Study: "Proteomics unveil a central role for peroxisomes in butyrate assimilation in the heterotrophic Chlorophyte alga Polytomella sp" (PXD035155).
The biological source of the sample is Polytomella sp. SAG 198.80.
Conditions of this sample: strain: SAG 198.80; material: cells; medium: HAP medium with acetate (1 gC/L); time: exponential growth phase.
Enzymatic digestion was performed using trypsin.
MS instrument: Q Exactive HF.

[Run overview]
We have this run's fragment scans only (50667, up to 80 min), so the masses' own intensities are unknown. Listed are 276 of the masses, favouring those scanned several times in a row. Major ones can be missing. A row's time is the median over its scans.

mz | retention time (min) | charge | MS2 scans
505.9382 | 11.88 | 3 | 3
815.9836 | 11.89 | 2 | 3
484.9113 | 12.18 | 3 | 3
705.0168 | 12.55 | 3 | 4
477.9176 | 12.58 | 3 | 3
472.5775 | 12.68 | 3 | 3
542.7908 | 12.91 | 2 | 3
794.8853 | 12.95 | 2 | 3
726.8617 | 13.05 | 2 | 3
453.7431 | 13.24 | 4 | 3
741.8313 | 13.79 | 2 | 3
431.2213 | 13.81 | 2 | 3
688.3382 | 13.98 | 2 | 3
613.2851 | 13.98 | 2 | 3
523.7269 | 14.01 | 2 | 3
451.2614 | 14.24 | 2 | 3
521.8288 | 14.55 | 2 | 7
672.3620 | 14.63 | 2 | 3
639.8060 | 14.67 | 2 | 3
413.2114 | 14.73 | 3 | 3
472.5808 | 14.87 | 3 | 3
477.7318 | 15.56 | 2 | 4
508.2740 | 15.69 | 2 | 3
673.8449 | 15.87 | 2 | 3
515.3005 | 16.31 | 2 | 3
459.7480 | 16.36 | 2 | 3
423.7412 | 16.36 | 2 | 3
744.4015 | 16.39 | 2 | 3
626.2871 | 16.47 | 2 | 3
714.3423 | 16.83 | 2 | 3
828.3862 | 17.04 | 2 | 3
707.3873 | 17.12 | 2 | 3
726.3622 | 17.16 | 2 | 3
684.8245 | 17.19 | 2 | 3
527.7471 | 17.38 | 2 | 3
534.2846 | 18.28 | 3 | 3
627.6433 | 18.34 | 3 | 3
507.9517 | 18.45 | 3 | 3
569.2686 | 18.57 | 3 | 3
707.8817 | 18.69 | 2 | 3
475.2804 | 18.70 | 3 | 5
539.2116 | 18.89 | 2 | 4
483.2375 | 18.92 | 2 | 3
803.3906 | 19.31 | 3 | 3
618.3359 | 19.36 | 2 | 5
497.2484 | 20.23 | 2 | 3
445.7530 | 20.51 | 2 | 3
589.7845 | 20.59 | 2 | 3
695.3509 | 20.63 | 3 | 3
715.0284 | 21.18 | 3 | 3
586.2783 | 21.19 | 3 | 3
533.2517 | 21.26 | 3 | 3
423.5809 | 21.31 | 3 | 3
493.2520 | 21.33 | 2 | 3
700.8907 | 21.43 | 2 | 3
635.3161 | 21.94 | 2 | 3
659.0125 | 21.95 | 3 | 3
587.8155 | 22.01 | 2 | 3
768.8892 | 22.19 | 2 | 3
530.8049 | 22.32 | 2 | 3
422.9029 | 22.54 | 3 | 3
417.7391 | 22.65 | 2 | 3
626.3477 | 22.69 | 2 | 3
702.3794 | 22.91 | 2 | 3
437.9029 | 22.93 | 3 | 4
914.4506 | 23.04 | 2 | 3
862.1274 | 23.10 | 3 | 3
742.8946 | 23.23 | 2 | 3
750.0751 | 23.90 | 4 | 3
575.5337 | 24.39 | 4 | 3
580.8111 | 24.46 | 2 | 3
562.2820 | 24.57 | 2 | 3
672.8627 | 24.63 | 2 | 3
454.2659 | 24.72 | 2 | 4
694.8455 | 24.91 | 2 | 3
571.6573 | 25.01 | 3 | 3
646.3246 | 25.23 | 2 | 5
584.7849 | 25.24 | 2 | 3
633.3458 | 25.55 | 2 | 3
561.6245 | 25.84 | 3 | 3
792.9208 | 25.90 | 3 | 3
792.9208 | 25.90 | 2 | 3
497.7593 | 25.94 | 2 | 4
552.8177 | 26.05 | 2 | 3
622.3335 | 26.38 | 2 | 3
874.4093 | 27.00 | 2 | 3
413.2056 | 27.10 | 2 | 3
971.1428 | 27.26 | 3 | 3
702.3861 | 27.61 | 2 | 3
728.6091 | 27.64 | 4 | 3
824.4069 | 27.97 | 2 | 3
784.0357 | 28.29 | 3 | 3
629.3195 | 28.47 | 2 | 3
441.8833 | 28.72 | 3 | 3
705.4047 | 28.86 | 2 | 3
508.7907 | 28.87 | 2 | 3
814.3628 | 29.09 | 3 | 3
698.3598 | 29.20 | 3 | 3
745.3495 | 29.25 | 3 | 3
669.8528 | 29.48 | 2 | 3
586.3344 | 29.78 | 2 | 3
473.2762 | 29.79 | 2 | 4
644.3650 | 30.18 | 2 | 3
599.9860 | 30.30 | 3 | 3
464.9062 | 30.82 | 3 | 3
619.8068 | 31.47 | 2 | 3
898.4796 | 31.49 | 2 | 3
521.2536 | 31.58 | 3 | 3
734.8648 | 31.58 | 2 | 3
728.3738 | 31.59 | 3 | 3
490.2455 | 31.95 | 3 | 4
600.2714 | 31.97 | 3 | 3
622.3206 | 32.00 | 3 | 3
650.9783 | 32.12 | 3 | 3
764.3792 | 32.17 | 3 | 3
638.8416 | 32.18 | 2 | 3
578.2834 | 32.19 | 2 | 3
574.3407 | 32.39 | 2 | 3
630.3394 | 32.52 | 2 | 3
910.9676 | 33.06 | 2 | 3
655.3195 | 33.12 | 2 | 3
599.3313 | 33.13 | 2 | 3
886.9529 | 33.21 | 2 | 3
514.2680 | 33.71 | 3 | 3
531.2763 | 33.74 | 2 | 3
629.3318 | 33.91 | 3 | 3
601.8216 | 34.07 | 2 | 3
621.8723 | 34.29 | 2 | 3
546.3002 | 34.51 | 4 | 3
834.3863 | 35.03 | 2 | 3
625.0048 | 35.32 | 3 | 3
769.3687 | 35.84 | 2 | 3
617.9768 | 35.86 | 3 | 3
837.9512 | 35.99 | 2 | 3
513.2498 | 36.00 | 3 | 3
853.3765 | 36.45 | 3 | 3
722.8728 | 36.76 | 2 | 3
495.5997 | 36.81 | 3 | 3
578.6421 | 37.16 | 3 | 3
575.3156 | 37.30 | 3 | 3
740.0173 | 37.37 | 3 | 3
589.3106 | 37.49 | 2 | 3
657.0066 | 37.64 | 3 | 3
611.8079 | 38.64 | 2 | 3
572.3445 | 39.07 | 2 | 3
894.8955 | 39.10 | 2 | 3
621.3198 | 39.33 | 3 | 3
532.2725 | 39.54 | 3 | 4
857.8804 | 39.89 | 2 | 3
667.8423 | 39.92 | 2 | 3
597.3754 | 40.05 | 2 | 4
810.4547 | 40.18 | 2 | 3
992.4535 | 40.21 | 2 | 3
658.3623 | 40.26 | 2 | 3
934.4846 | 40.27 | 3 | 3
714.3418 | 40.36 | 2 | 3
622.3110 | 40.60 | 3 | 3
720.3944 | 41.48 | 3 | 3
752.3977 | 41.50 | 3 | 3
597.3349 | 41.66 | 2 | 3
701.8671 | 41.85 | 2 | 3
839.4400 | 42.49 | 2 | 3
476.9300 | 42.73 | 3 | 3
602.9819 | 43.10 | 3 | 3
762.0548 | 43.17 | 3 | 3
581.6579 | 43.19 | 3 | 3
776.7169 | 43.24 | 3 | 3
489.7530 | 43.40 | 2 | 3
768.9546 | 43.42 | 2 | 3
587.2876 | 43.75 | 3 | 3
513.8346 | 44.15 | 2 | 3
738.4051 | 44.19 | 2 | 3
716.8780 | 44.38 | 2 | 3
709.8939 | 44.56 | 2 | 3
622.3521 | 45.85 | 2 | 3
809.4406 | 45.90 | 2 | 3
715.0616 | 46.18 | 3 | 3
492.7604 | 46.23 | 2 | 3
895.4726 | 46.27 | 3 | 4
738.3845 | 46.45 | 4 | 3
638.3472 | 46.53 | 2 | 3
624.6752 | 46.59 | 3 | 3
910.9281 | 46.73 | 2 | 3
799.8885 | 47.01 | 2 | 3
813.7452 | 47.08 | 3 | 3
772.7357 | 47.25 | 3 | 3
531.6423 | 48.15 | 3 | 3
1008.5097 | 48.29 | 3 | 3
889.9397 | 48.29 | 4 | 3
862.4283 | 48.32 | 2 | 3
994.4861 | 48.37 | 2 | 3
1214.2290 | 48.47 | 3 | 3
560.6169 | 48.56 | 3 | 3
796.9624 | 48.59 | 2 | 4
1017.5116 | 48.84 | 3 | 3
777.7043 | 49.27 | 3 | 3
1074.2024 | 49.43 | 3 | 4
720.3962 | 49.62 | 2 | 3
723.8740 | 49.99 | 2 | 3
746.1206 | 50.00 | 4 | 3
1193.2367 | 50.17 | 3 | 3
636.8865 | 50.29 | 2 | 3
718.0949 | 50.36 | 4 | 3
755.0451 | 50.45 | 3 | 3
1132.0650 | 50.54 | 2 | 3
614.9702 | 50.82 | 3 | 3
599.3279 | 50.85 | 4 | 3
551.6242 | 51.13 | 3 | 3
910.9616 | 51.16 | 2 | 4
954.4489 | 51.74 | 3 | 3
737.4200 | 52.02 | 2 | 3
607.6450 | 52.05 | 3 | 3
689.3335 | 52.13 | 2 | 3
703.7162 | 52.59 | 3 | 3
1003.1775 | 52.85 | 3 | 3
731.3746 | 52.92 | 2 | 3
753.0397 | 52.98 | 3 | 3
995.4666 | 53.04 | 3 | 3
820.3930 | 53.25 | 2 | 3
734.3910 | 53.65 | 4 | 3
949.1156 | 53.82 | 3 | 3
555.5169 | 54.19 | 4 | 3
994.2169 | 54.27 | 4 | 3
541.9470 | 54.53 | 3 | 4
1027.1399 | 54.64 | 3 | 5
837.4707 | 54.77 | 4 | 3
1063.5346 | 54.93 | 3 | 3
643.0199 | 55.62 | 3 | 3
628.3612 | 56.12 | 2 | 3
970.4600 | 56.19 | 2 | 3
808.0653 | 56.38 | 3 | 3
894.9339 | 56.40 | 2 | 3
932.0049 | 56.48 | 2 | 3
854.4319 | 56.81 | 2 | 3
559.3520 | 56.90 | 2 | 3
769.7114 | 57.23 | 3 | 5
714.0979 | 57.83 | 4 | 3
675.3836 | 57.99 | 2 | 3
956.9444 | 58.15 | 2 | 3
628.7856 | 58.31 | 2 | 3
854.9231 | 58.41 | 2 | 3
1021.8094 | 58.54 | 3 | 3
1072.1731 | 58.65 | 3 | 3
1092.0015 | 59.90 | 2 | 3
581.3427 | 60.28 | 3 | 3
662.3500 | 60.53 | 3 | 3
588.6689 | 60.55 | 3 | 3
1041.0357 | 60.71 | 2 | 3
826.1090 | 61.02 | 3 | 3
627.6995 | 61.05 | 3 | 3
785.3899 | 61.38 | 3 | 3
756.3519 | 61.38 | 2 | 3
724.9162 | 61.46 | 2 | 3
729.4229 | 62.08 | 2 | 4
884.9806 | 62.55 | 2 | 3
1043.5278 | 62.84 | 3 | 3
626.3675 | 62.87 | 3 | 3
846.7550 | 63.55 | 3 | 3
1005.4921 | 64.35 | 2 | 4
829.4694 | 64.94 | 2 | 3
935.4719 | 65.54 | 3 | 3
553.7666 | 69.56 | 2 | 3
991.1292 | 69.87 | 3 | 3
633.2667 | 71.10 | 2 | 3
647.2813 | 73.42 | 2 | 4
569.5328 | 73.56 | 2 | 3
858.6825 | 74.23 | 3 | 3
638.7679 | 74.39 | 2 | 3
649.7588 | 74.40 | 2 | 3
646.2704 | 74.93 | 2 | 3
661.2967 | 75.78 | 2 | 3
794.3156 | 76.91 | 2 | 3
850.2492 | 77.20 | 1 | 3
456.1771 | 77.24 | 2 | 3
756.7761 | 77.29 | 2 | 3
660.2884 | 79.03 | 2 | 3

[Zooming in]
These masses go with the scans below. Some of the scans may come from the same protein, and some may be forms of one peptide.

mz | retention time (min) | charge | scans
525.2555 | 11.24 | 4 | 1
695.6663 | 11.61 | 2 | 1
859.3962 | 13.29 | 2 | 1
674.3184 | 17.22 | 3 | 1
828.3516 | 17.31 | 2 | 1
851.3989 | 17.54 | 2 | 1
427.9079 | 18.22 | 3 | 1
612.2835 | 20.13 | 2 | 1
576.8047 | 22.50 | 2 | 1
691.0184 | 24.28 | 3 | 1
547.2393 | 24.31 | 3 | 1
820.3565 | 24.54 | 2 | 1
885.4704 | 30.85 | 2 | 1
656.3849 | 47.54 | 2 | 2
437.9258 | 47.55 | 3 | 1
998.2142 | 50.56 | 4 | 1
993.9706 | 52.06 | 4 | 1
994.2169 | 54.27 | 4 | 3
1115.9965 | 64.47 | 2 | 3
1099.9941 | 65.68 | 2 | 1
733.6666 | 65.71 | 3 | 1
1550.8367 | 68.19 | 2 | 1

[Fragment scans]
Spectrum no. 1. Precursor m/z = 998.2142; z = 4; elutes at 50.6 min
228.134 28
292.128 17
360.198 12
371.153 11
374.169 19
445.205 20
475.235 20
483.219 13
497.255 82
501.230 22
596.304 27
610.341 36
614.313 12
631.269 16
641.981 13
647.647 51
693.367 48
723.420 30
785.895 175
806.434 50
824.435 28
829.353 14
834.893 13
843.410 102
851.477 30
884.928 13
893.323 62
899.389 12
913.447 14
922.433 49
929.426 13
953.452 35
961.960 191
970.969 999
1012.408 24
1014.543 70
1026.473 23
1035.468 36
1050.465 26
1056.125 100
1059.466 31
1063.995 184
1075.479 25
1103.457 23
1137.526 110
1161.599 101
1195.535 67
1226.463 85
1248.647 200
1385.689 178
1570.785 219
Best hit: GVAIDGTPLPFEAGEM(ox)DFGEPGTN(deam)GQHSFYQLIHQGR
Probability correct: 95%
Protein: Glucose-6-phosphate isomerase (PPAR00522_LOCUS15569, A0A7S0V6I9, Polytomella parva)
Assigned peaks: 360.198 -> y3+; 497.255 -> y4+; 610.341 -> y5+; 723.420 -> y6+; 851.477 -> y7+; 1014.543 -> y8+; 1161.599 -> y9+; 1248.647 -> y10+; 1385.689 -> y11+; 693.367 -> y11++; 1570.785 -> y13+; 785.895 -> y13++; 843.410 -> y14++; 922.433 -> y16++; 970.969 -> y17++; 647.647 -> y17+++; 1063.995 -> y19++; 1137.526 -> y20++; 1056.125 -> y28+++; 228.134 -> b3+; 614.313 -> b7+; 824.435 -> b9+; 834.893 -> y14-NH3++; 884.928 -> y15-H2O++; 913.447 -> y16-H2O++; 961.960 -> y17-H2O++; 1026.473 -> y18-H2O++; 596.304 -> b7-H2O+; 806.434 -> b9-H2O+; 292.128 -> internal-YQ; 371.153 -> internal-DGTP; 374.169 -> internal-PFE; 445.205 -> internal-PFEA; 631.269 -> internal-PFEAGE

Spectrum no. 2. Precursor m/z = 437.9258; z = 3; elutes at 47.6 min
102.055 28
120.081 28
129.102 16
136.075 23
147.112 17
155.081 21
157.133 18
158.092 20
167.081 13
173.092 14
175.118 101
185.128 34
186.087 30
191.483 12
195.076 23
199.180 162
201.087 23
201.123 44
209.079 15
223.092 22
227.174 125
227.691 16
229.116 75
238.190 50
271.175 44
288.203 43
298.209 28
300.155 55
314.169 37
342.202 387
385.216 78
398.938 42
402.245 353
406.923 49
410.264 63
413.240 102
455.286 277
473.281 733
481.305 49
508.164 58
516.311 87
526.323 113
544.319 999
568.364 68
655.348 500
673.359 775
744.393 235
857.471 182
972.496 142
Best hit: LLLDLAEAANLR
Probability correct: 99%
Protein: Glucose-6-phosphate isomerase (PPAR00522_LOCUS15569, A0A7S0V6I9, Polytomella parva)
Assigned peaks: 175.118 -> y1+; 288.203 -> y2+; 402.245 -> y3+; 473.281 -> y4+; 544.319 -> y5+; 673.359 -> y6+; 744.393 -> y7+; 857.471 -> y8+; 972.496 -> y9+; 227.174 -> b2+; 455.286 -> b4+; 568.364 -> b5+; 158.092 -> y1-NH3+; 271.175 -> y2-NH3+; 385.216 -> y3-NH3+; 655.348 -> y6-H2O+; 199.180 -> a2+; 157.133 -> internal-LA-CO; 173.092 -> internal-AE-CO; 185.128 -> internal-LA; 186.087 -> internal-AN; 201.087 -> internal-AE; 201.123 -> internal-LD-CO; 229.116 -> internal-LD; 300.155 -> internal-DLA; 314.169 -> internal-LAE; 342.202 -> internal-LLD; 413.240 -> internal-LDLA; 102.055 -> imm. E

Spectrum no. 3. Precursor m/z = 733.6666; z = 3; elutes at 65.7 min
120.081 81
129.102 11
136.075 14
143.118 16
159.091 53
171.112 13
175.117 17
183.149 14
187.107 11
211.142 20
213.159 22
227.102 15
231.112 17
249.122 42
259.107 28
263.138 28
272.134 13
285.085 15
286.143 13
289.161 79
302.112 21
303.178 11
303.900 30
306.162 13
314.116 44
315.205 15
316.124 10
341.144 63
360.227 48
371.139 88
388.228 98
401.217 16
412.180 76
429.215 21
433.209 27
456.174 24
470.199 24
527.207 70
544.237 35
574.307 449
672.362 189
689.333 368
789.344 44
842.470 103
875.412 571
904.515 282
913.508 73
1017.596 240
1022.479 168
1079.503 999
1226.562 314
Best hit: EFGIDPENAFGFWDWVGGR
Probability correct: 99%
Protein: Glucose-6-phosphate isomerase (PPAR00522_LOCUS15569, A0A7S0V6I9, Polytomella parva)
Assigned peaks: 175.117 -> y1+; 289.161 -> y3+; 388.228 -> y4+; 574.307 -> y5+; 689.333 -> y6+; 875.412 -> y7+; 1022.479 -> y8+; 1079.503 -> y9+; 1226.562 -> y10+; 272.134 -> y3-NH3+; 259.107 -> b2-H2O+; 316.124 -> b3-H2O+; 429.215 -> b4-H2O+; 544.237 -> b5-H2O+; 249.122 -> a2+; 143.118 -> internal-GI-CO; 171.112 -> internal-GI; 227.102 -> internal-PE; 302.112 -> internal-WD; 341.144 -> internal-PEN; 412.180 -> internal-PENA; 433.209 -> internal-FGID; 120.081 -> imm. F; 159.091 -> imm. W

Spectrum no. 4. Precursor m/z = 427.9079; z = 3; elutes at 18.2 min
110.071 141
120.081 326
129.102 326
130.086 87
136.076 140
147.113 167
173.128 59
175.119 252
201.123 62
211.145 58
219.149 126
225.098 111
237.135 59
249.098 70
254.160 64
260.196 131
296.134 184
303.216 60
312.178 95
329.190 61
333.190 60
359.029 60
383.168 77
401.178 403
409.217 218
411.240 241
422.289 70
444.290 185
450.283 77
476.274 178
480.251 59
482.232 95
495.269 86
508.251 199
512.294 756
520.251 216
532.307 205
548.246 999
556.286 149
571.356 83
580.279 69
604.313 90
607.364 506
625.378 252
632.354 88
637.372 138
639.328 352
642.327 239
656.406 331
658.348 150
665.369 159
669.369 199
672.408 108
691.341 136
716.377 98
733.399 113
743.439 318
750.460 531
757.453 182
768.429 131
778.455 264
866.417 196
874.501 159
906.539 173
Best hit: SHAIFTITVHR
Probability correct: 99%
Protein: Kinesin motor domain-containing protein (PPAR00522_LOCUS20136, A0A7S0VKL0, Polytomella parva)
Assigned peaks: 175.119 -> y1+; 312.178 -> y2+; 411.240 -> y3+; 512.294 -> y4+; 625.378 -> y5+; 225.098 -> b2+; 296.134 -> b3+; 409.217 -> b4+; 556.286 -> b5+; 495.269 -> y4-NH3+; 607.364 -> y5-H2O+; 639.328 -> b6-H2O+; 110.071 -> imm. H; 120.081 -> imm. F

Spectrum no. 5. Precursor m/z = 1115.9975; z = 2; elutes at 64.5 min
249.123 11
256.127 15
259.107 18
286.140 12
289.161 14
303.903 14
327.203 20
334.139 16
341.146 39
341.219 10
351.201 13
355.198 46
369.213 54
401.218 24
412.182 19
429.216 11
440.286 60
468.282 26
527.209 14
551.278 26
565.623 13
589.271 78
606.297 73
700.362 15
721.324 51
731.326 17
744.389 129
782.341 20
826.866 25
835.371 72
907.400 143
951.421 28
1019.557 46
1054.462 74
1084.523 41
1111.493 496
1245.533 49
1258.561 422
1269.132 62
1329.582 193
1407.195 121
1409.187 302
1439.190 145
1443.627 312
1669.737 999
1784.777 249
Relative to scan 3, this peptide measures about 32.00 Da heavier. Recurring here: that scan's y3+. Moved by the same mass: that scan's y5+ to 606.297, y6+ to 721.324, y7+ to 907.400, y8+ to 1054.462, y9+ to 1111.493.
Best hit: EFGIDPENAFGFWDW(diox)VGGR
Probability correct: 85%
Lower-ranked matches: something unlisted [15%]
Protein: Glucose-6-phosphate isomerase (PPAR00522_LOCUS15569, A0A7S0V6I9, Polytomella parva)
Assigned peaks: 289.161 -> y3+; 606.297 -> y5+; 721.324 -> y6+; 907.400 -> y7+; 1054.462 -> y8+; 1111.493 -> y9+; 1258.561 -> y10+; 1443.627 -> y12+; 1669.737 -> y14+; 835.371 -> y14++; 1784.777 -> y15+; 334.139 -> b3+; 589.271 -> y5-NH3+; 826.866 -> y14-NH3++; 259.107 -> b2-H2O+; 429.216 -> b4-H2O+; 249.123 -> a2+; 286.140 -> internal-GID; 341.146 -> internal-PEN; 412.182 -> internal-PENA

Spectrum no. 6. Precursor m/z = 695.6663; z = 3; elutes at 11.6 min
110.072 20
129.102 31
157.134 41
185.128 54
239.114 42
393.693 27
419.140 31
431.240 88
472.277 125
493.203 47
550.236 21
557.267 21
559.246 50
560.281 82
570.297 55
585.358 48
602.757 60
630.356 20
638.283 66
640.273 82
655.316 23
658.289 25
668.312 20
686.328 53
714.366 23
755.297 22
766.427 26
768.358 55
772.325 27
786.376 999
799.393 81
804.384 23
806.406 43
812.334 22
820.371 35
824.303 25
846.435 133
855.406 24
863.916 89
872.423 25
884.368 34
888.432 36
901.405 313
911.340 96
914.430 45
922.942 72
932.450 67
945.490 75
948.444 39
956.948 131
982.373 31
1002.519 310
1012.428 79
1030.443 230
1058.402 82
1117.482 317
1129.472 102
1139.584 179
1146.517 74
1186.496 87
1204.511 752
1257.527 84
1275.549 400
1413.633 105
Best hit: THTMSGGTGIHGVSETGVTPR selected as M+3
Probability correct: 90%
Protein: Kinesin motor domain-containing protein (PPAR00522_LOCUS20136, A0A7S0VKL0, Polytomella parva)
Assigned peaks: 630.356 -> y6+; 846.435 -> y8+; 945.490 -> y9+; 1002.519 -> y10+; 1139.584 -> y11+; 570.297 -> y11++; 806.406 -> y17++; 239.114 -> b2+; 855.406 -> b18++; 812.334 -> b9-H2O+; 768.358 -> b16-H2O++; 110.072 -> imm. H

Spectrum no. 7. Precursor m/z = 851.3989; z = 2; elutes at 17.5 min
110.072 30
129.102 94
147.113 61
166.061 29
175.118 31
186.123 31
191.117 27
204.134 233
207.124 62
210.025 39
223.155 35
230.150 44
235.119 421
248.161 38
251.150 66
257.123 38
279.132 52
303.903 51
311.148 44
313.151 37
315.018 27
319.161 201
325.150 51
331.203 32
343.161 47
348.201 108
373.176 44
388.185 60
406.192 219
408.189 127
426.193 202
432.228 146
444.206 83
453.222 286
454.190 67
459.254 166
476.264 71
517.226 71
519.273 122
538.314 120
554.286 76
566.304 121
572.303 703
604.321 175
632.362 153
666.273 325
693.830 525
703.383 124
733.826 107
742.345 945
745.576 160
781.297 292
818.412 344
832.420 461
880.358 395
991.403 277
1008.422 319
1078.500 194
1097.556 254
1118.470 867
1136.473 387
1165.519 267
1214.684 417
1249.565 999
Best hit: FAPHIQQVDMESN(deam)GK
Probability correct: 99%
Protein: Glucose-6-phosphate isomerase (PPAR00522_LOCUS15569, A0A7S0V6I9, Polytomella parva)
Assigned peaks: 147.113 -> y1+; 204.134 -> y2+; 319.161 -> y3+; 406.192 -> y4+; 666.273 -> y6+; 781.297 -> y7+; 880.358 -> y8+; 1008.422 -> y9+; 1136.473 -> y10+; 1249.565 -> y11+; 742.345 -> y13++; 453.222 -> b4+; 566.304 -> b5+; 129.102 -> y1-H2O+; 186.123 -> y2-H2O+; 388.185 -> y4-H2O+; 517.226 -> y5-H2O+; 991.403 -> y9-NH3+; 1118.470 -> y10-H2O+; 733.826 -> y13-NH3++; 191.117 -> a2+; 538.314 -> a5+; 207.124 -> internal-PH-CO; 223.155 -> internal-HI-CO; 235.119 -> internal-PH; 251.150 -> internal-HI; 257.123 -> internal-QQ; 343.161 -> internal-QVD; 348.201 -> internal-PHI; 604.321 -> internal-PHIQQ; 703.383 -> internal-PHIQQV; 110.072 -> imm. H

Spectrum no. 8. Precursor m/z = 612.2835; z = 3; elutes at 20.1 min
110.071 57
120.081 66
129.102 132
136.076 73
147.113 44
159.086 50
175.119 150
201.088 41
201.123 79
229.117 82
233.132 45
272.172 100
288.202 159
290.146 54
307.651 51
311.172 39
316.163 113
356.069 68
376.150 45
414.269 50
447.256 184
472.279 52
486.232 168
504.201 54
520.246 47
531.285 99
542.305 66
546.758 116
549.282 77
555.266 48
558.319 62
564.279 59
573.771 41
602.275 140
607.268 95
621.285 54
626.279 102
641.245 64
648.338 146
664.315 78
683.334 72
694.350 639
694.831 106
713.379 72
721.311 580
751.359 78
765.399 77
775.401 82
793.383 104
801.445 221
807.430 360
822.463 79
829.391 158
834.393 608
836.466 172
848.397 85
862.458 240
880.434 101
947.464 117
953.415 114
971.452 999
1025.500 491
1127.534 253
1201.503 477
Best hit: IDAM(ox)FNGVHINSTEDR
Probability correct: 99%
Protein: Glucose-6-phosphate isomerase (PPAR00522_LOCUS15569, A0A7S0V6I9, Polytomella parva)
Assigned peaks: 175.119 -> y1+; 290.146 -> y2+; 607.268 -> y5+; 721.311 -> y6+; 834.393 -> y7+; 971.452 -> y8+; 486.232 -> y8++; 1127.534 -> y10+; 564.279 -> y10++; 694.831 -> y12++; 229.117 -> b2+; 555.266 -> y10-H2O++; 201.123 -> a2+; 110.071 -> imm. H; 120.081 -> imm. F

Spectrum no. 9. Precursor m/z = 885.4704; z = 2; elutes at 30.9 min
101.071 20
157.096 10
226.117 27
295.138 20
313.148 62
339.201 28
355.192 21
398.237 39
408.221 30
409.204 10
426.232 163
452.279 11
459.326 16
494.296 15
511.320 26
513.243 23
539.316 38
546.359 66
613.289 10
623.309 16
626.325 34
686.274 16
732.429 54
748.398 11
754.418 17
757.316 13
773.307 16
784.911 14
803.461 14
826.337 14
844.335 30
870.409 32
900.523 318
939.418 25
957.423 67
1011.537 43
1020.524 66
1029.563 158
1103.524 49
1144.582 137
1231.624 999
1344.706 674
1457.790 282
Best hit: SPQLISDEPAWSALKK
Probability correct: 99%
Protein: Glucose-6-phosphate isomerase (PPAR00522_LOCUS15569, A0A7S0V6I9, Polytomella parva)
Assigned peaks: 459.326 -> y4+; 546.359 -> y5+; 732.429 -> y6+; 900.523 -> y8+; 1029.563 -> y9+; 1144.582 -> y10+; 1231.624 -> y11+; 1344.706 -> y12+; 1457.790 -> y13+; 313.148 -> b3+; 426.232 -> b4+; 539.316 -> b5+; 870.409 -> b8+; 784.911 -> y14-NH3++; 295.138 -> b3-H2O+; 408.221 -> b4-H2O+; 409.204 -> b4-NH3+; 157.096 -> a2+; 398.237 -> a4+; 511.320 -> a5+; 226.117 -> internal-PQ; 339.201 -> internal-PQL; 513.243 -> internal-PAWSA; 626.325 -> internal-PAWSAL; 101.071 -> imm. Q

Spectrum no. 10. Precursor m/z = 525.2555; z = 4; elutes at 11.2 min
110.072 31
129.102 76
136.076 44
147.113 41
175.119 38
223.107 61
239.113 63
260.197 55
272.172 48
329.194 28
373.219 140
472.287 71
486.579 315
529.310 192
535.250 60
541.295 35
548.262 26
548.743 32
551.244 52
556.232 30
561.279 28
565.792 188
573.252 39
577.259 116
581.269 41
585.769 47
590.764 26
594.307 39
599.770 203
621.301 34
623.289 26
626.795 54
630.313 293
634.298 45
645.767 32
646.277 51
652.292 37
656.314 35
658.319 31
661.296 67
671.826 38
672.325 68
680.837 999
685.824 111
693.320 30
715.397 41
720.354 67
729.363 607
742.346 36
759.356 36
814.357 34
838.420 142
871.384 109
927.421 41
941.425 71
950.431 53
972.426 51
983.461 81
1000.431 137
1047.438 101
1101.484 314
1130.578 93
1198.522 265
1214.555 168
Best hit: THTM(ox)SGGTGIHGVSETGVTPR
Probability correct: 90%
Protein: Kinesin motor domain-containing protein (PPAR00522_LOCUS20136, A0A7S0VKL0, Polytomella parva)
Assigned peaks: 175.119 -> y1+; 272.172 -> y2+; 373.219 -> y3+; 472.287 -> y4+; 529.310 -> y5+; 239.113 -> b2+; 548.743 -> b11++; 577.259 -> b12++; 626.795 -> b13++; 941.425 -> b10-H2O+; 661.296 -> b14-H2O++; 110.072 -> imm. H

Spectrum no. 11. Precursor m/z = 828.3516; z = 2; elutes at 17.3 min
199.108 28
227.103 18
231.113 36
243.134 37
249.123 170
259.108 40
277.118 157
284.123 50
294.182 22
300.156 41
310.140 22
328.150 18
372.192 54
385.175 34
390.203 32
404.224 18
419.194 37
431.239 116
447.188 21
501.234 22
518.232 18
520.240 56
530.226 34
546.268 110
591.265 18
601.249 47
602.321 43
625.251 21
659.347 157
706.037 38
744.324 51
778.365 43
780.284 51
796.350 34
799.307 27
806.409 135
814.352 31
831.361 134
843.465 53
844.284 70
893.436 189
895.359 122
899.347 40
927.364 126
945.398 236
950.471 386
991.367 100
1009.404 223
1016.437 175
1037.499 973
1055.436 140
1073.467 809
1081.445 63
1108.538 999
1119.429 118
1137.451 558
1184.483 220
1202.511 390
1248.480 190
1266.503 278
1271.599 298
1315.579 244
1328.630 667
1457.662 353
Best hit: EFLEGANSM(ox)DDHFK
Probability correct: 99%
Protein: Glucose-6-phosphate isomerase (PPAR00522_LOCUS15569, A0A7S0V6I9, Polytomella parva)
Assigned peaks: 294.182 -> y2+; 431.239 -> y3+; 546.268 -> y4+; 895.359 -> y7+; 1009.404 -> y8+; 1137.451 -> y10+; 1266.503 -> y11+; 277.118 -> b2+; 390.203 -> b3+; 1016.437 -> y9-CH4SO+; 1073.467 -> y10-CH4SO+; 1202.511 -> y11-CH4SO+; 1248.480 -> y11-H2O+; 625.251 -> y11-NH3++; 259.108 -> b2-H2O+; 372.192 -> b3-H2O+; 501.234 -> b4-H2O+; 744.324 -> b7-NH3+; 831.361 -> b8-NH3+; 249.123 -> a2+; 796.350 -> parent-CH4SO++; 300.156 -> internal-LEG

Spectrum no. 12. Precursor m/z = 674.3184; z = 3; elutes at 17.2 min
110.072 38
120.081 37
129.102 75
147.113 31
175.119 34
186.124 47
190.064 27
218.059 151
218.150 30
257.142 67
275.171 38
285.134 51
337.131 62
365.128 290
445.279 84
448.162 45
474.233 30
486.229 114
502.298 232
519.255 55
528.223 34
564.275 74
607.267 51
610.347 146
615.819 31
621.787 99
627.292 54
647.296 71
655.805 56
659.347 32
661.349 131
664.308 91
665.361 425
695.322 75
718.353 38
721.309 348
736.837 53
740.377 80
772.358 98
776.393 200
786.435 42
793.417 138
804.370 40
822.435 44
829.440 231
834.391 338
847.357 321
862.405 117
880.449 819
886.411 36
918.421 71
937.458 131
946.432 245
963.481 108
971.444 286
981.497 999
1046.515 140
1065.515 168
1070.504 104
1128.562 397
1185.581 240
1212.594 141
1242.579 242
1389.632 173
Against scan 8, this peptide measures about 186.10 Da heavier. The peaks in common include scan 8's y1+, y5+, y6+, y7+, y8+, y8++ and y10++.
Best hit: GKIDAM(ox)FN(deam)GVHINSTEDR
Probability correct: 99%
Protein: Glucose-6-phosphate isomerase (PPAR00522_LOCUS15569, A0A7S0V6I9, Polytomella parva)
Assigned peaks: 175.119 -> y1+; 607.267 -> y5+; 721.309 -> y6+; 834.391 -> y7+; 971.444 -> y8+; 486.229 -> y8++; 564.275 -> y10++; 1242.579 -> y11+; 621.787 -> y11++; 1389.632 -> y12+; 695.322 -> y12++; 918.421 -> y16++; 186.124 -> b2+; 886.411 -> y16-CH4SO++; 110.072 -> imm. H; 120.081 -> imm. F

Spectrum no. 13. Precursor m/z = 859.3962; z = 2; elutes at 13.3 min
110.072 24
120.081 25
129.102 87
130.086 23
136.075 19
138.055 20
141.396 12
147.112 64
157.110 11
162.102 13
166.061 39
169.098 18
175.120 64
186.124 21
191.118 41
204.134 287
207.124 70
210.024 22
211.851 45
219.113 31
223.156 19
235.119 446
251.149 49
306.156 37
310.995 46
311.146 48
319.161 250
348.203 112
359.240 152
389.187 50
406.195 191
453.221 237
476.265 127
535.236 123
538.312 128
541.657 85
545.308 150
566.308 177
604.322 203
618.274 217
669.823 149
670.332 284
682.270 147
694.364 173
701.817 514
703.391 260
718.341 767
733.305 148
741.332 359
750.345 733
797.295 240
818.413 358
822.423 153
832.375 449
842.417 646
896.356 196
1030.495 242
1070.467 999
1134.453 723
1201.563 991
Relative to scan 7, the neutral mass is about 15.99 Da heavier. Recurring here: that scan's b4+, b5+, y1+, y2+, y3+ and y4+. Shifted by that mass, divided by the ion's charge: that scan's y6+ to 682.270, y7+ to 797.295, y8+ to 896.356, y13++ to 750.345.
Best hit: FAPHIQQVDM(ox)ESN(deam)GK
Probability correct: 99%
Protein: Glucose-6-phosphate isomerase (PPAR00522_LOCUS15569, A0A7S0V6I9, Polytomella parva)
Assigned peaks: 147.112 -> y1+; 204.134 -> y2+; 319.161 -> y3+; 406.195 -> y4+; 535.236 -> y5+; 682.270 -> y6+; 797.295 -> y7+; 896.356 -> y8+; 701.817 -> y12++; 750.345 -> y13++; 219.113 -> b2+; 453.221 -> b4+; 566.308 -> b5+; 694.364 -> b6+; 822.423 -> b7+; 129.102 -> y1-H2O+; 130.086 -> y1-NH3+; 186.124 -> y2-H2O+; 618.274 -> y6-CH4SO+; 1201.563 -> y11-CH4SO+; 718.341 -> y13-CH4SO++; 741.332 -> y13-H2O++; 191.118 -> a2+; 538.312 -> a5+; 306.156 -> internal-APH; 348.203 -> internal-PHI; 604.322 -> internal-PHIQQ; 703.391 -> internal-PHIQQV; 110.072 -> imm. H; 120.081 -> imm. F

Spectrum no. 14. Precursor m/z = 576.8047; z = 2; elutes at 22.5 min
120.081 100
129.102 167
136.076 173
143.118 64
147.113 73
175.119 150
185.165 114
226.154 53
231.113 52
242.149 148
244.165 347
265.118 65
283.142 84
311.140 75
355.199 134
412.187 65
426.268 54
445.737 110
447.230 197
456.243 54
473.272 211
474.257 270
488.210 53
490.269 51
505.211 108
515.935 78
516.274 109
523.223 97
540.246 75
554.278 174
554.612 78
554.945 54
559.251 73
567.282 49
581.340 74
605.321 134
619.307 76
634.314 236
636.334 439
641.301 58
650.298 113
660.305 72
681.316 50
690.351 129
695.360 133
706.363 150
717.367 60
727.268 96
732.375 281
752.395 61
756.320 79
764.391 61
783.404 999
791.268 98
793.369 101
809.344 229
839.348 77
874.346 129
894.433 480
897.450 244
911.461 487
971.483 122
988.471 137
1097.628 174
Best hit: AGLQFYTQPK
Probability correct: 99%
Protein: methylmalonate-semialdehyde dehydrogenase (CoA acylating) (PPAR00522_LOCUS416, A0A7S0UIT6, Polytomella parva)
Assigned peaks: 147.113 -> y1+; 244.165 -> y2+; 473.272 -> y4+; 636.334 -> y5+; 783.404 -> y6+; 911.461 -> y7+; 242.149 -> b3+; 129.102 -> y1-H2O+; 226.154 -> y2-H2O+; 355.199 -> y3-NH3+; 619.307 -> y5-NH3+; 894.433 -> y7-NH3+; 447.230 -> y7-H2O++; 265.118 -> internal-YT; 283.142 -> internal-FY-CO; 311.140 -> internal-FY; 412.187 -> internal-FYT; 540.246 -> internal-QFYT; 120.081 -> imm. F; 136.076 -> imm. Y

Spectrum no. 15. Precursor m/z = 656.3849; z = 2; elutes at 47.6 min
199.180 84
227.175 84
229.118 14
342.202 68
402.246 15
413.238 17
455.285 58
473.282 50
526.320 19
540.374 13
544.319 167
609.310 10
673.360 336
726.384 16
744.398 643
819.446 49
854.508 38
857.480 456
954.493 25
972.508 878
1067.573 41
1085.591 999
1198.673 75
Same neutral mass as scan 2, in a different charge state and at about the same time. Shared peaks include scan 2's b4+, y3+, y4+, y5+, y6+, y7+, y8+ and y9+.
Best hit: LLLDLAEAANLR
Probability correct: 99%
Protein: Glucose-6-phosphate isomerase (PPAR00522_LOCUS15569, A0A7S0V6I9, Polytomella parva)
Assigned peaks: 402.246 -> y3+; 473.282 -> y4+; 544.319 -> y5+; 673.360 -> y6+; 744.398 -> y7+; 857.480 -> y8+; 972.508 -> y9+; 1085.591 -> y10+; 1198.673 -> y11+; 227.175 -> b2+; 455.285 -> b4+; 726.384 -> y7-H2O+; 954.493 -> y9-H2O+; 1067.573 -> y10-H2O+; 199.180 -> a2+; 229.118 -> internal-LD; 342.202 -> internal-LLD; 413.238 -> internal-LDLA

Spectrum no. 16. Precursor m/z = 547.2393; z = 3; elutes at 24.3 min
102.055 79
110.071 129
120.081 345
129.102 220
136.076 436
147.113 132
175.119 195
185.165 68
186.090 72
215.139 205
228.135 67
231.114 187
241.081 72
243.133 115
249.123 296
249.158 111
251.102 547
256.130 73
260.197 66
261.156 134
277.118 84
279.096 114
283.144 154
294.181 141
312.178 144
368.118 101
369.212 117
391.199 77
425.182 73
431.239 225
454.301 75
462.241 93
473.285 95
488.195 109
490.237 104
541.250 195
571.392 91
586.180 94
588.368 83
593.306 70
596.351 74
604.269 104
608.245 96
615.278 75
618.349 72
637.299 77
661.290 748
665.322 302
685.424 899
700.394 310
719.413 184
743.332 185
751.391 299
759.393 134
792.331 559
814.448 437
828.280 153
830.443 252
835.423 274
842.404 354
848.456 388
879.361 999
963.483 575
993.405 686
Compared with scan 11, this peptide measures about 15.99 Da lighter. Shared peaks include that scan's b2+, y2+ and y3+. Moved by the same mass: that scan's y7+ to 879.361, y8+ to 993.405.
Best hit: EFLEGANSMDDHFK
Probability correct: 99%
Protein: Glucose-6-phosphate isomerase (PPAR00522_LOCUS15569, A0A7S0V6I9, Polytomella parva)
Assigned peaks: 147.113 -> y1+; 294.181 -> y2+; 431.239 -> y3+; 661.290 -> y5+; 792.331 -> y6+; 879.361 -> y7+; 993.405 -> y8+; 277.118 -> b2+; 129.102 -> y1-H2O+; 743.332 -> b7-H2O+; 102.055 -> a1+; 249.123 -> a2+; 368.118 -> internal-DDH; 110.071 -> imm. H; 120.081 -> imm. F

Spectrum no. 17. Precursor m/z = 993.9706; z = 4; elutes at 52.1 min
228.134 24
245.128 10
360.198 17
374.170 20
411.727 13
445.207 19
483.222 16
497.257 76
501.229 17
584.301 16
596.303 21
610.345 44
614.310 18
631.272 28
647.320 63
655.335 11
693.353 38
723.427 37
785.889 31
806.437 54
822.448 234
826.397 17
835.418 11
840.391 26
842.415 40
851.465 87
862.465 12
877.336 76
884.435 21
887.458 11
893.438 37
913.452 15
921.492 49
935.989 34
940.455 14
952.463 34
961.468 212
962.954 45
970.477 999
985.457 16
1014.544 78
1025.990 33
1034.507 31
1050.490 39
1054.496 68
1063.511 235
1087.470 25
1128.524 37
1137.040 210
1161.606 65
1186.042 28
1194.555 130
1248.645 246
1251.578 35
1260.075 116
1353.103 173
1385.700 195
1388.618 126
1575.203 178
Compared with scan 1, the neutral mass is about 16.97 Da lighter. Recurring here: scan 1's y5+, y6+, y8+, y9+, y10+, y11+, y11++ and y13++. Moved by the same mass, divided by the ion's charge: that scan's y28+++ to 1050.490.
Best hit: GVAIDGTPLPFEAGEMDFGEPGTNGQHSFYQLIHQGR
Probability correct: 99%
Protein: Glucose-6-phosphate isomerase (PPAR00522_LOCUS15569, A0A7S0V6I9, Polytomella parva)
Assigned peaks: 360.198 -> y3+; 497.257 -> y4+; 610.345 -> y5+; 723.427 -> y6+; 1014.544 -> y8+; 1161.606 -> y9+; 1248.645 -> y10+; 1385.700 -> y11+; 693.353 -> y11++; 785.889 -> y13++; 893.438 -> y15++; 970.477 -> y17++; 647.320 -> y17+++; 1063.511 -> y19++; 1137.040 -> y20++; 1194.555 -> y21++; 1260.075 -> y22++; 840.391 -> y22+++; 1353.103 -> y24++; 1388.618 -> y25++; 1575.203 -> y28++; 1050.490 -> y28+++; 228.134 -> b3+; 614.310 -> b7+; 921.492 -> b10+; 884.435 -> y15-H2O++; 913.452 -> y16-NH3++; 961.468 -> y17-H2O++; 1025.990 -> y18-H2O++; 1054.496 -> y19-H2O++; 1128.524 -> y20-NH3++; 1186.042 -> y21-NH3++; 1251.578 -> y22-NH3++; 596.303 -> b7-H2O+; 806.437 -> b9-H2O+; 245.128 -> internal-PF; 374.170 -> internal-PFE; 445.207 -> internal-PFEA; 631.272 -> internal-PFEAGE

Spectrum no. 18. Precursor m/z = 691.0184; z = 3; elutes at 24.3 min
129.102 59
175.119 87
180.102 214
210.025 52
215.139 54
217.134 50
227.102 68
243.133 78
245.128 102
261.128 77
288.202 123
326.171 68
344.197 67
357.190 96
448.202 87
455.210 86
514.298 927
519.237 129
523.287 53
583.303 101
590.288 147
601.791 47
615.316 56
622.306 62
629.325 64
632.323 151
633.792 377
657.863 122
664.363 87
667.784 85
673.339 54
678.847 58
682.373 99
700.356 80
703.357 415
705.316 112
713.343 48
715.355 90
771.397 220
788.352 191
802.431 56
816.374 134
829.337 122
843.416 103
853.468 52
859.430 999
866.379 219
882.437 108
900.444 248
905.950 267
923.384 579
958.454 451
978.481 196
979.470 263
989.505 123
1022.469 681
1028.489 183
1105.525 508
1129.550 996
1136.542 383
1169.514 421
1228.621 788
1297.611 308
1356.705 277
Best hit: no reliable match

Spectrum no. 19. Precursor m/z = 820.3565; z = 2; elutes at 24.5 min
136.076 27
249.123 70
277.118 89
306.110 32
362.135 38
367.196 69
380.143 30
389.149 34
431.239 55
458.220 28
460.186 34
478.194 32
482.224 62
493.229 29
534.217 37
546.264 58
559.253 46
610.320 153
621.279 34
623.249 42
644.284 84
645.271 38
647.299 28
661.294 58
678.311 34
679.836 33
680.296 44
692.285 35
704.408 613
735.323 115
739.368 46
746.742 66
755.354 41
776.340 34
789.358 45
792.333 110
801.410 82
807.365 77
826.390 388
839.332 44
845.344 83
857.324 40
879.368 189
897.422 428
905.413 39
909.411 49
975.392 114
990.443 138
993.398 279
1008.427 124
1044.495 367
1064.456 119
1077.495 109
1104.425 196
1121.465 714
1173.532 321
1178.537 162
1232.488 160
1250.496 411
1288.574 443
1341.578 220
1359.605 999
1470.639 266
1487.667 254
The same neutral mass as scan 16, at another charge and at about the same time. Shared peaks include that scan's b2+, y3+, y5+, y6+, y7+ and y8+.
Best hit: EFLEGANSMDDHFK
Probability correct: 99%
Protein: Glucose-6-phosphate isomerase (PPAR00522_LOCUS15569, A0A7S0V6I9, Polytomella parva)
Assigned peaks: 431.239 -> y3+; 546.264 -> y4+; 661.294 -> y5+; 792.333 -> y6+; 879.368 -> y7+; 993.398 -> y8+; 1064.456 -> y9+; 1121.465 -> y10+; 1250.496 -> y11+; 277.118 -> b2+; 647.299 -> b6+; 975.392 -> y8-H2O+; 1104.425 -> y10-NH3+; 1232.488 -> y11-H2O+; 249.123 -> a2+

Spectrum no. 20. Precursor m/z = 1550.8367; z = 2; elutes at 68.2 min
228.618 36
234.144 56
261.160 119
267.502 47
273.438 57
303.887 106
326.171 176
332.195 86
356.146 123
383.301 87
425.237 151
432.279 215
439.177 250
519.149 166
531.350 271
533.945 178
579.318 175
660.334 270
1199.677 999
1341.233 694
Best hit: FLANVDPIDVATSLVDLDPEETLVVVVSK selected as M+3
Probability correct: 90%
Protein: Glucose-6-phosphate isomerase (PPAR00522_LOCUS15569, A0A7S0V6I9, Polytomella parva)
Assigned peaks: 234.144 -> y2+; 432.279 -> y4+; 531.350 -> y5+; 1199.677 -> y11+; 261.160 -> b2+; 332.195 -> b3+; 660.334 -> b6+; 326.171 -> internal-DPI; 356.146 -> internal-PEE; 425.237 -> internal-VDPI

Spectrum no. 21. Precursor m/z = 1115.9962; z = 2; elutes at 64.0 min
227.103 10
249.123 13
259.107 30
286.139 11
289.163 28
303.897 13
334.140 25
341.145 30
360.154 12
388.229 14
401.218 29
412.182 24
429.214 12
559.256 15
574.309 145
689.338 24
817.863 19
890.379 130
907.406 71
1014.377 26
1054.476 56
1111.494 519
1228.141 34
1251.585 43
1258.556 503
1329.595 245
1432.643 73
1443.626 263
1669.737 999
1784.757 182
The same precursor as scan 5 and at about the same time. A modification may sit on another residue here, which would move the fragments between the two sites. Shared peaks include scan 5's y3+, y7+, y8+, y9+, y10+, y12+, y14+ and y15+.
Best hit: EFGIDPENAFGFW(diox)DWVGGR
Probability correct: 90%
Protein: Glucose-6-phosphate isomerase (PPAR00522_LOCUS15569, A0A7S0V6I9, Polytomella parva)
Assigned peaks: 289.163 -> y3+; 388.229 -> y4+; 574.309 -> y5+; 689.338 -> y6+; 907.406 -> y7+; 1054.476 -> y8+; 1111.494 -> y9+; 1258.556 -> y10+; 1329.595 -> y11+; 1443.626 -> y12+; 1669.737 -> y14+; 1784.757 -> y15+; 334.140 -> b3+; 890.379 -> y7-NH3+; 259.107 -> b2-H2O+; 429.214 -> b4-H2O+; 249.123 -> a2+; 227.103 -> internal-PE; 286.139 -> internal-GID; 341.145 -> internal-PEN; 412.182 -> internal-PENA

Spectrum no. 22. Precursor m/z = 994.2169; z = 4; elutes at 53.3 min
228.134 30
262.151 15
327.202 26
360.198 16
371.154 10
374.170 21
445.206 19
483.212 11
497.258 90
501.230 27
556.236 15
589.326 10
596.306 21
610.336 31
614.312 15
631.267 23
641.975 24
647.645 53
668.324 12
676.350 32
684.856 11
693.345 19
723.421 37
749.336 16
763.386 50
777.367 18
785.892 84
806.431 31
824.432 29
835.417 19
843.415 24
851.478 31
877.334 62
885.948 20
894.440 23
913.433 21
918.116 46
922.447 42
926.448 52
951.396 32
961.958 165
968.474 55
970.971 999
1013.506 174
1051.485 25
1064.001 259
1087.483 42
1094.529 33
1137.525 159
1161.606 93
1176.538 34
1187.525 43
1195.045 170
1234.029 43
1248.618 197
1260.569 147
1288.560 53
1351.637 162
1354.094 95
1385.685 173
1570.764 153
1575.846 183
Against scan 17, the neutral mass is about 0.99 Da heavier. Shared peaks include scan 17's y4+, y5+, y6+, y9+, y10+, y11+, y11++ and y13++. Shifted by that mass, divided by the ion's charge: scan 17's y17++ to 970.971, y17+++ to 647.645, y19++ to 1064.001, y20++ to 1137.525, y21++ to 1195.045.
Best hit: GVAIDGTPLPFEAGEMDFGEPGTN(deam)GQHSFYQLIHQGR
Probability correct: 90%
Protein: Glucose-6-phosphate isomerase (PPAR00522_LOCUS15569, A0A7S0V6I9, Polytomella parva)
Assigned peaks: 360.198 -> y3+; 497.258 -> y4+; 610.336 -> y5+; 723.421 -> y6+; 851.478 -> y7+; 1161.606 -> y9+; 1248.618 -> y10+; 1385.685 -> y11+; 693.345 -> y11++; 1570.764 -> y13+; 785.892 -> y13++; 843.415 -> y14++; 922.447 -> y16++; 970.971 -> y17++; 647.645 -> y17+++; 1064.001 -> y19++; 1137.525 -> y20++; 1195.045 -> y21++; 1260.569 -> y22++; 228.134 -> b3+; 614.312 -> b7+; 824.432 -> b9+; 684.856 -> y11-NH3++; 777.367 -> y13-NH3++; 913.433 -> y16-H2O++; 961.958 -> y17-H2O++; 596.306 -> b7-H2O+; 806.431 -> b9-H2O+; 371.154 -> internal-DGTP; 374.170 -> internal-PFE; 445.206 -> internal-PFEA; 556.236 -> internal-PGTN(deam)GQ; 631.267 -> internal-PFEAGE

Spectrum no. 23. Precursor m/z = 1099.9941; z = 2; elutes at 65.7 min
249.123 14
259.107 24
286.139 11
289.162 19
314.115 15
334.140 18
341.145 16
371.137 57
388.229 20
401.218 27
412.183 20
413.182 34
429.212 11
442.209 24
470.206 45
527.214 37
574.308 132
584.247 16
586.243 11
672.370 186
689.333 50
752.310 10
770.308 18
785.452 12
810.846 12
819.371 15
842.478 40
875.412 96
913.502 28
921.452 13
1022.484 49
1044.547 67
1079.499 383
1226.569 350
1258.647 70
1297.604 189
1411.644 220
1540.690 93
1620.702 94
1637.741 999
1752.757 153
The same neutral mass as scan 3, in a different charge state and at about the same time. The peaks in common include scan 3's y3+, y4+, y5+, y6+, y7+, y8+, y9+ and y10+.
Best hit: EFGIDPENAFGFWDWVGGR
Probability correct: 99%
Protein: Glucose-6-phosphate isomerase (PPAR00522_LOCUS15569, A0A7S0V6I9, Polytomella parva)
Assigned peaks: 289.162 -> y3+; 388.229 -> y4+; 574.308 -> y5+; 689.333 -> y6+; 875.412 -> y7+; 1022.484 -> y8+; 1079.499 -> y9+; 1226.569 -> y10+; 1297.604 -> y11+; 1411.644 -> y12+; 1540.690 -> y13+; 1637.741 -> y14+; 819.371 -> y14++; 1752.757 -> y15+; 334.140 -> b3+; 1620.702 -> y14-NH3+; 259.107 -> b2-H2O+; 429.212 -> b4-H2O+; 249.123 -> a2+; 286.139 -> internal-GID; 341.145 -> internal-PEN; 412.183 -> internal-PENA

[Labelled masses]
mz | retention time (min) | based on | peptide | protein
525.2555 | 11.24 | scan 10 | THTM(ox)SGGTGIHGVSETGVTPR | Kinesin motor domain-containing protein (A0A7S0VKL0)
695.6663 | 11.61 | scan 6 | THTMSGGTGIHGVSETGVTPR selected as M+3 | Kinesin motor domain-containing protein (A0A7S0VKL0)
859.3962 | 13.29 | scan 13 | FAPHIQQVDM(ox)ESN(deam)GK | Glucose-6-phosphate isomerase (A0A7S0V6I9)
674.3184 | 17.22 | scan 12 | GKIDAM(ox)FN(deam)GVHINSTEDR | Glucose-6-phosphate isomerase (A0A7S0V6I9)
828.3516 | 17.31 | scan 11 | EFLEGANSM(ox)DDHFK | Glucose-6-phosphate isomerase (A0A7S0V6I9)
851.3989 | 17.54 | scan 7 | FAPHIQQVDMESN(deam)GK | Glucose-6-phosphate isomerase (A0A7S0V6I9)
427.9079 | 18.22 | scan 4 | SHAIFTITVHR | Kinesin motor domain-containing protein (A0A7S0VKL0)
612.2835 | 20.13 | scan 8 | IDAM(ox)FNGVHINSTEDR | Glucose-6-phosphate isomerase (A0A7S0V6I9)
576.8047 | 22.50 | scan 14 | AGLQFYTQPK | methylmalonate-semialdehyde dehydrogenase (CoA acylating) (A0A7S0UIT6)
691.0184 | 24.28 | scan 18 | unknown | -
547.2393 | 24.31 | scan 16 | EFLEGANSMDDHFK | Glucose-6-phosphate isomerase (A0A7S0V6I9)
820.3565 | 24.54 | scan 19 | EFLEGANSMDDHFK | Glucose-6-phosphate isomerase (A0A7S0V6I9)
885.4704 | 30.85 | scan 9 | SPQLISDEPAWSALKK | Glucose-6-phosphate isomerase (A0A7S0V6I9)
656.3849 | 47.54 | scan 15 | LLLDLAEAANLR | Glucose-6-phosphate isomerase (A0A7S0V6I9)
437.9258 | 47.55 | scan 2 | LLLDLAEAANLR | Glucose-6-phosphate isomerase (A0A7S0V6I9)
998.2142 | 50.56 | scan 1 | GVAIDGTPLPFEAGEM(ox)DFGEPGTN(deam)GQHSFYQLIHQGR | Glucose-6-phosphate isomerase (A0A7S0V6I9)
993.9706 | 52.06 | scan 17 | GVAIDGTPLPFEAGEMDFGEPGTNGQHSFYQLIHQGR | Glucose-6-phosphate isomerase (A0A7S0V6I9)
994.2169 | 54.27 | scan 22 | GVAIDGTPLPFEAGEMDFGEPGTN(deam)GQHSFYQLIHQGR | Glucose-6-phosphate isomerase (A0A7S0V6I9)
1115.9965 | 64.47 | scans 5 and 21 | EFGIDPENAFGFW(diox)DWVGGR | Glucose-6-phosphate isomerase (A0A7S0V6I9)
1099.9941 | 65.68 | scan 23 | EFGIDPENAFGFWDWVGGR | Glucose-6-phosphate isomerase (A0A7S0V6I9)
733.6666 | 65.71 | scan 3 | EFGIDPENAFGFWDWVGGR | Glucose-6-phosphate isomerase (A0A7S0V6I9)
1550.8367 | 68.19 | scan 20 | FLANVDPIDVATSLVDLDPEETLVVVVSK selected as M+3 | Glucose-6-phosphate isomerase (A0A7S0V6I9)

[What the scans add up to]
- Scans 1, 2, 3, 5, 7, 8, 9, 11, 12, 13, 15, 16, 17, 19, 20, 21, 22 and 23: 9 peptides of Glucose-6-phosphate isomerase (PPAR00522_LOCUS15569, A0A7S0V6I9, Polytomella parva). These scans cover residues 67-82, 128-157, 249-277, 320-338, 361-374 and 414-465 of its 637 residues.
- Scans 4, 6 and 10: 2 peptides of Kinesin motor domain-containing protein (PPAR00522_LOCUS20136, A0A7S0VKL0, Polytomella parva). These scans cover residues 113-133 and 251-261 of its 664 residues.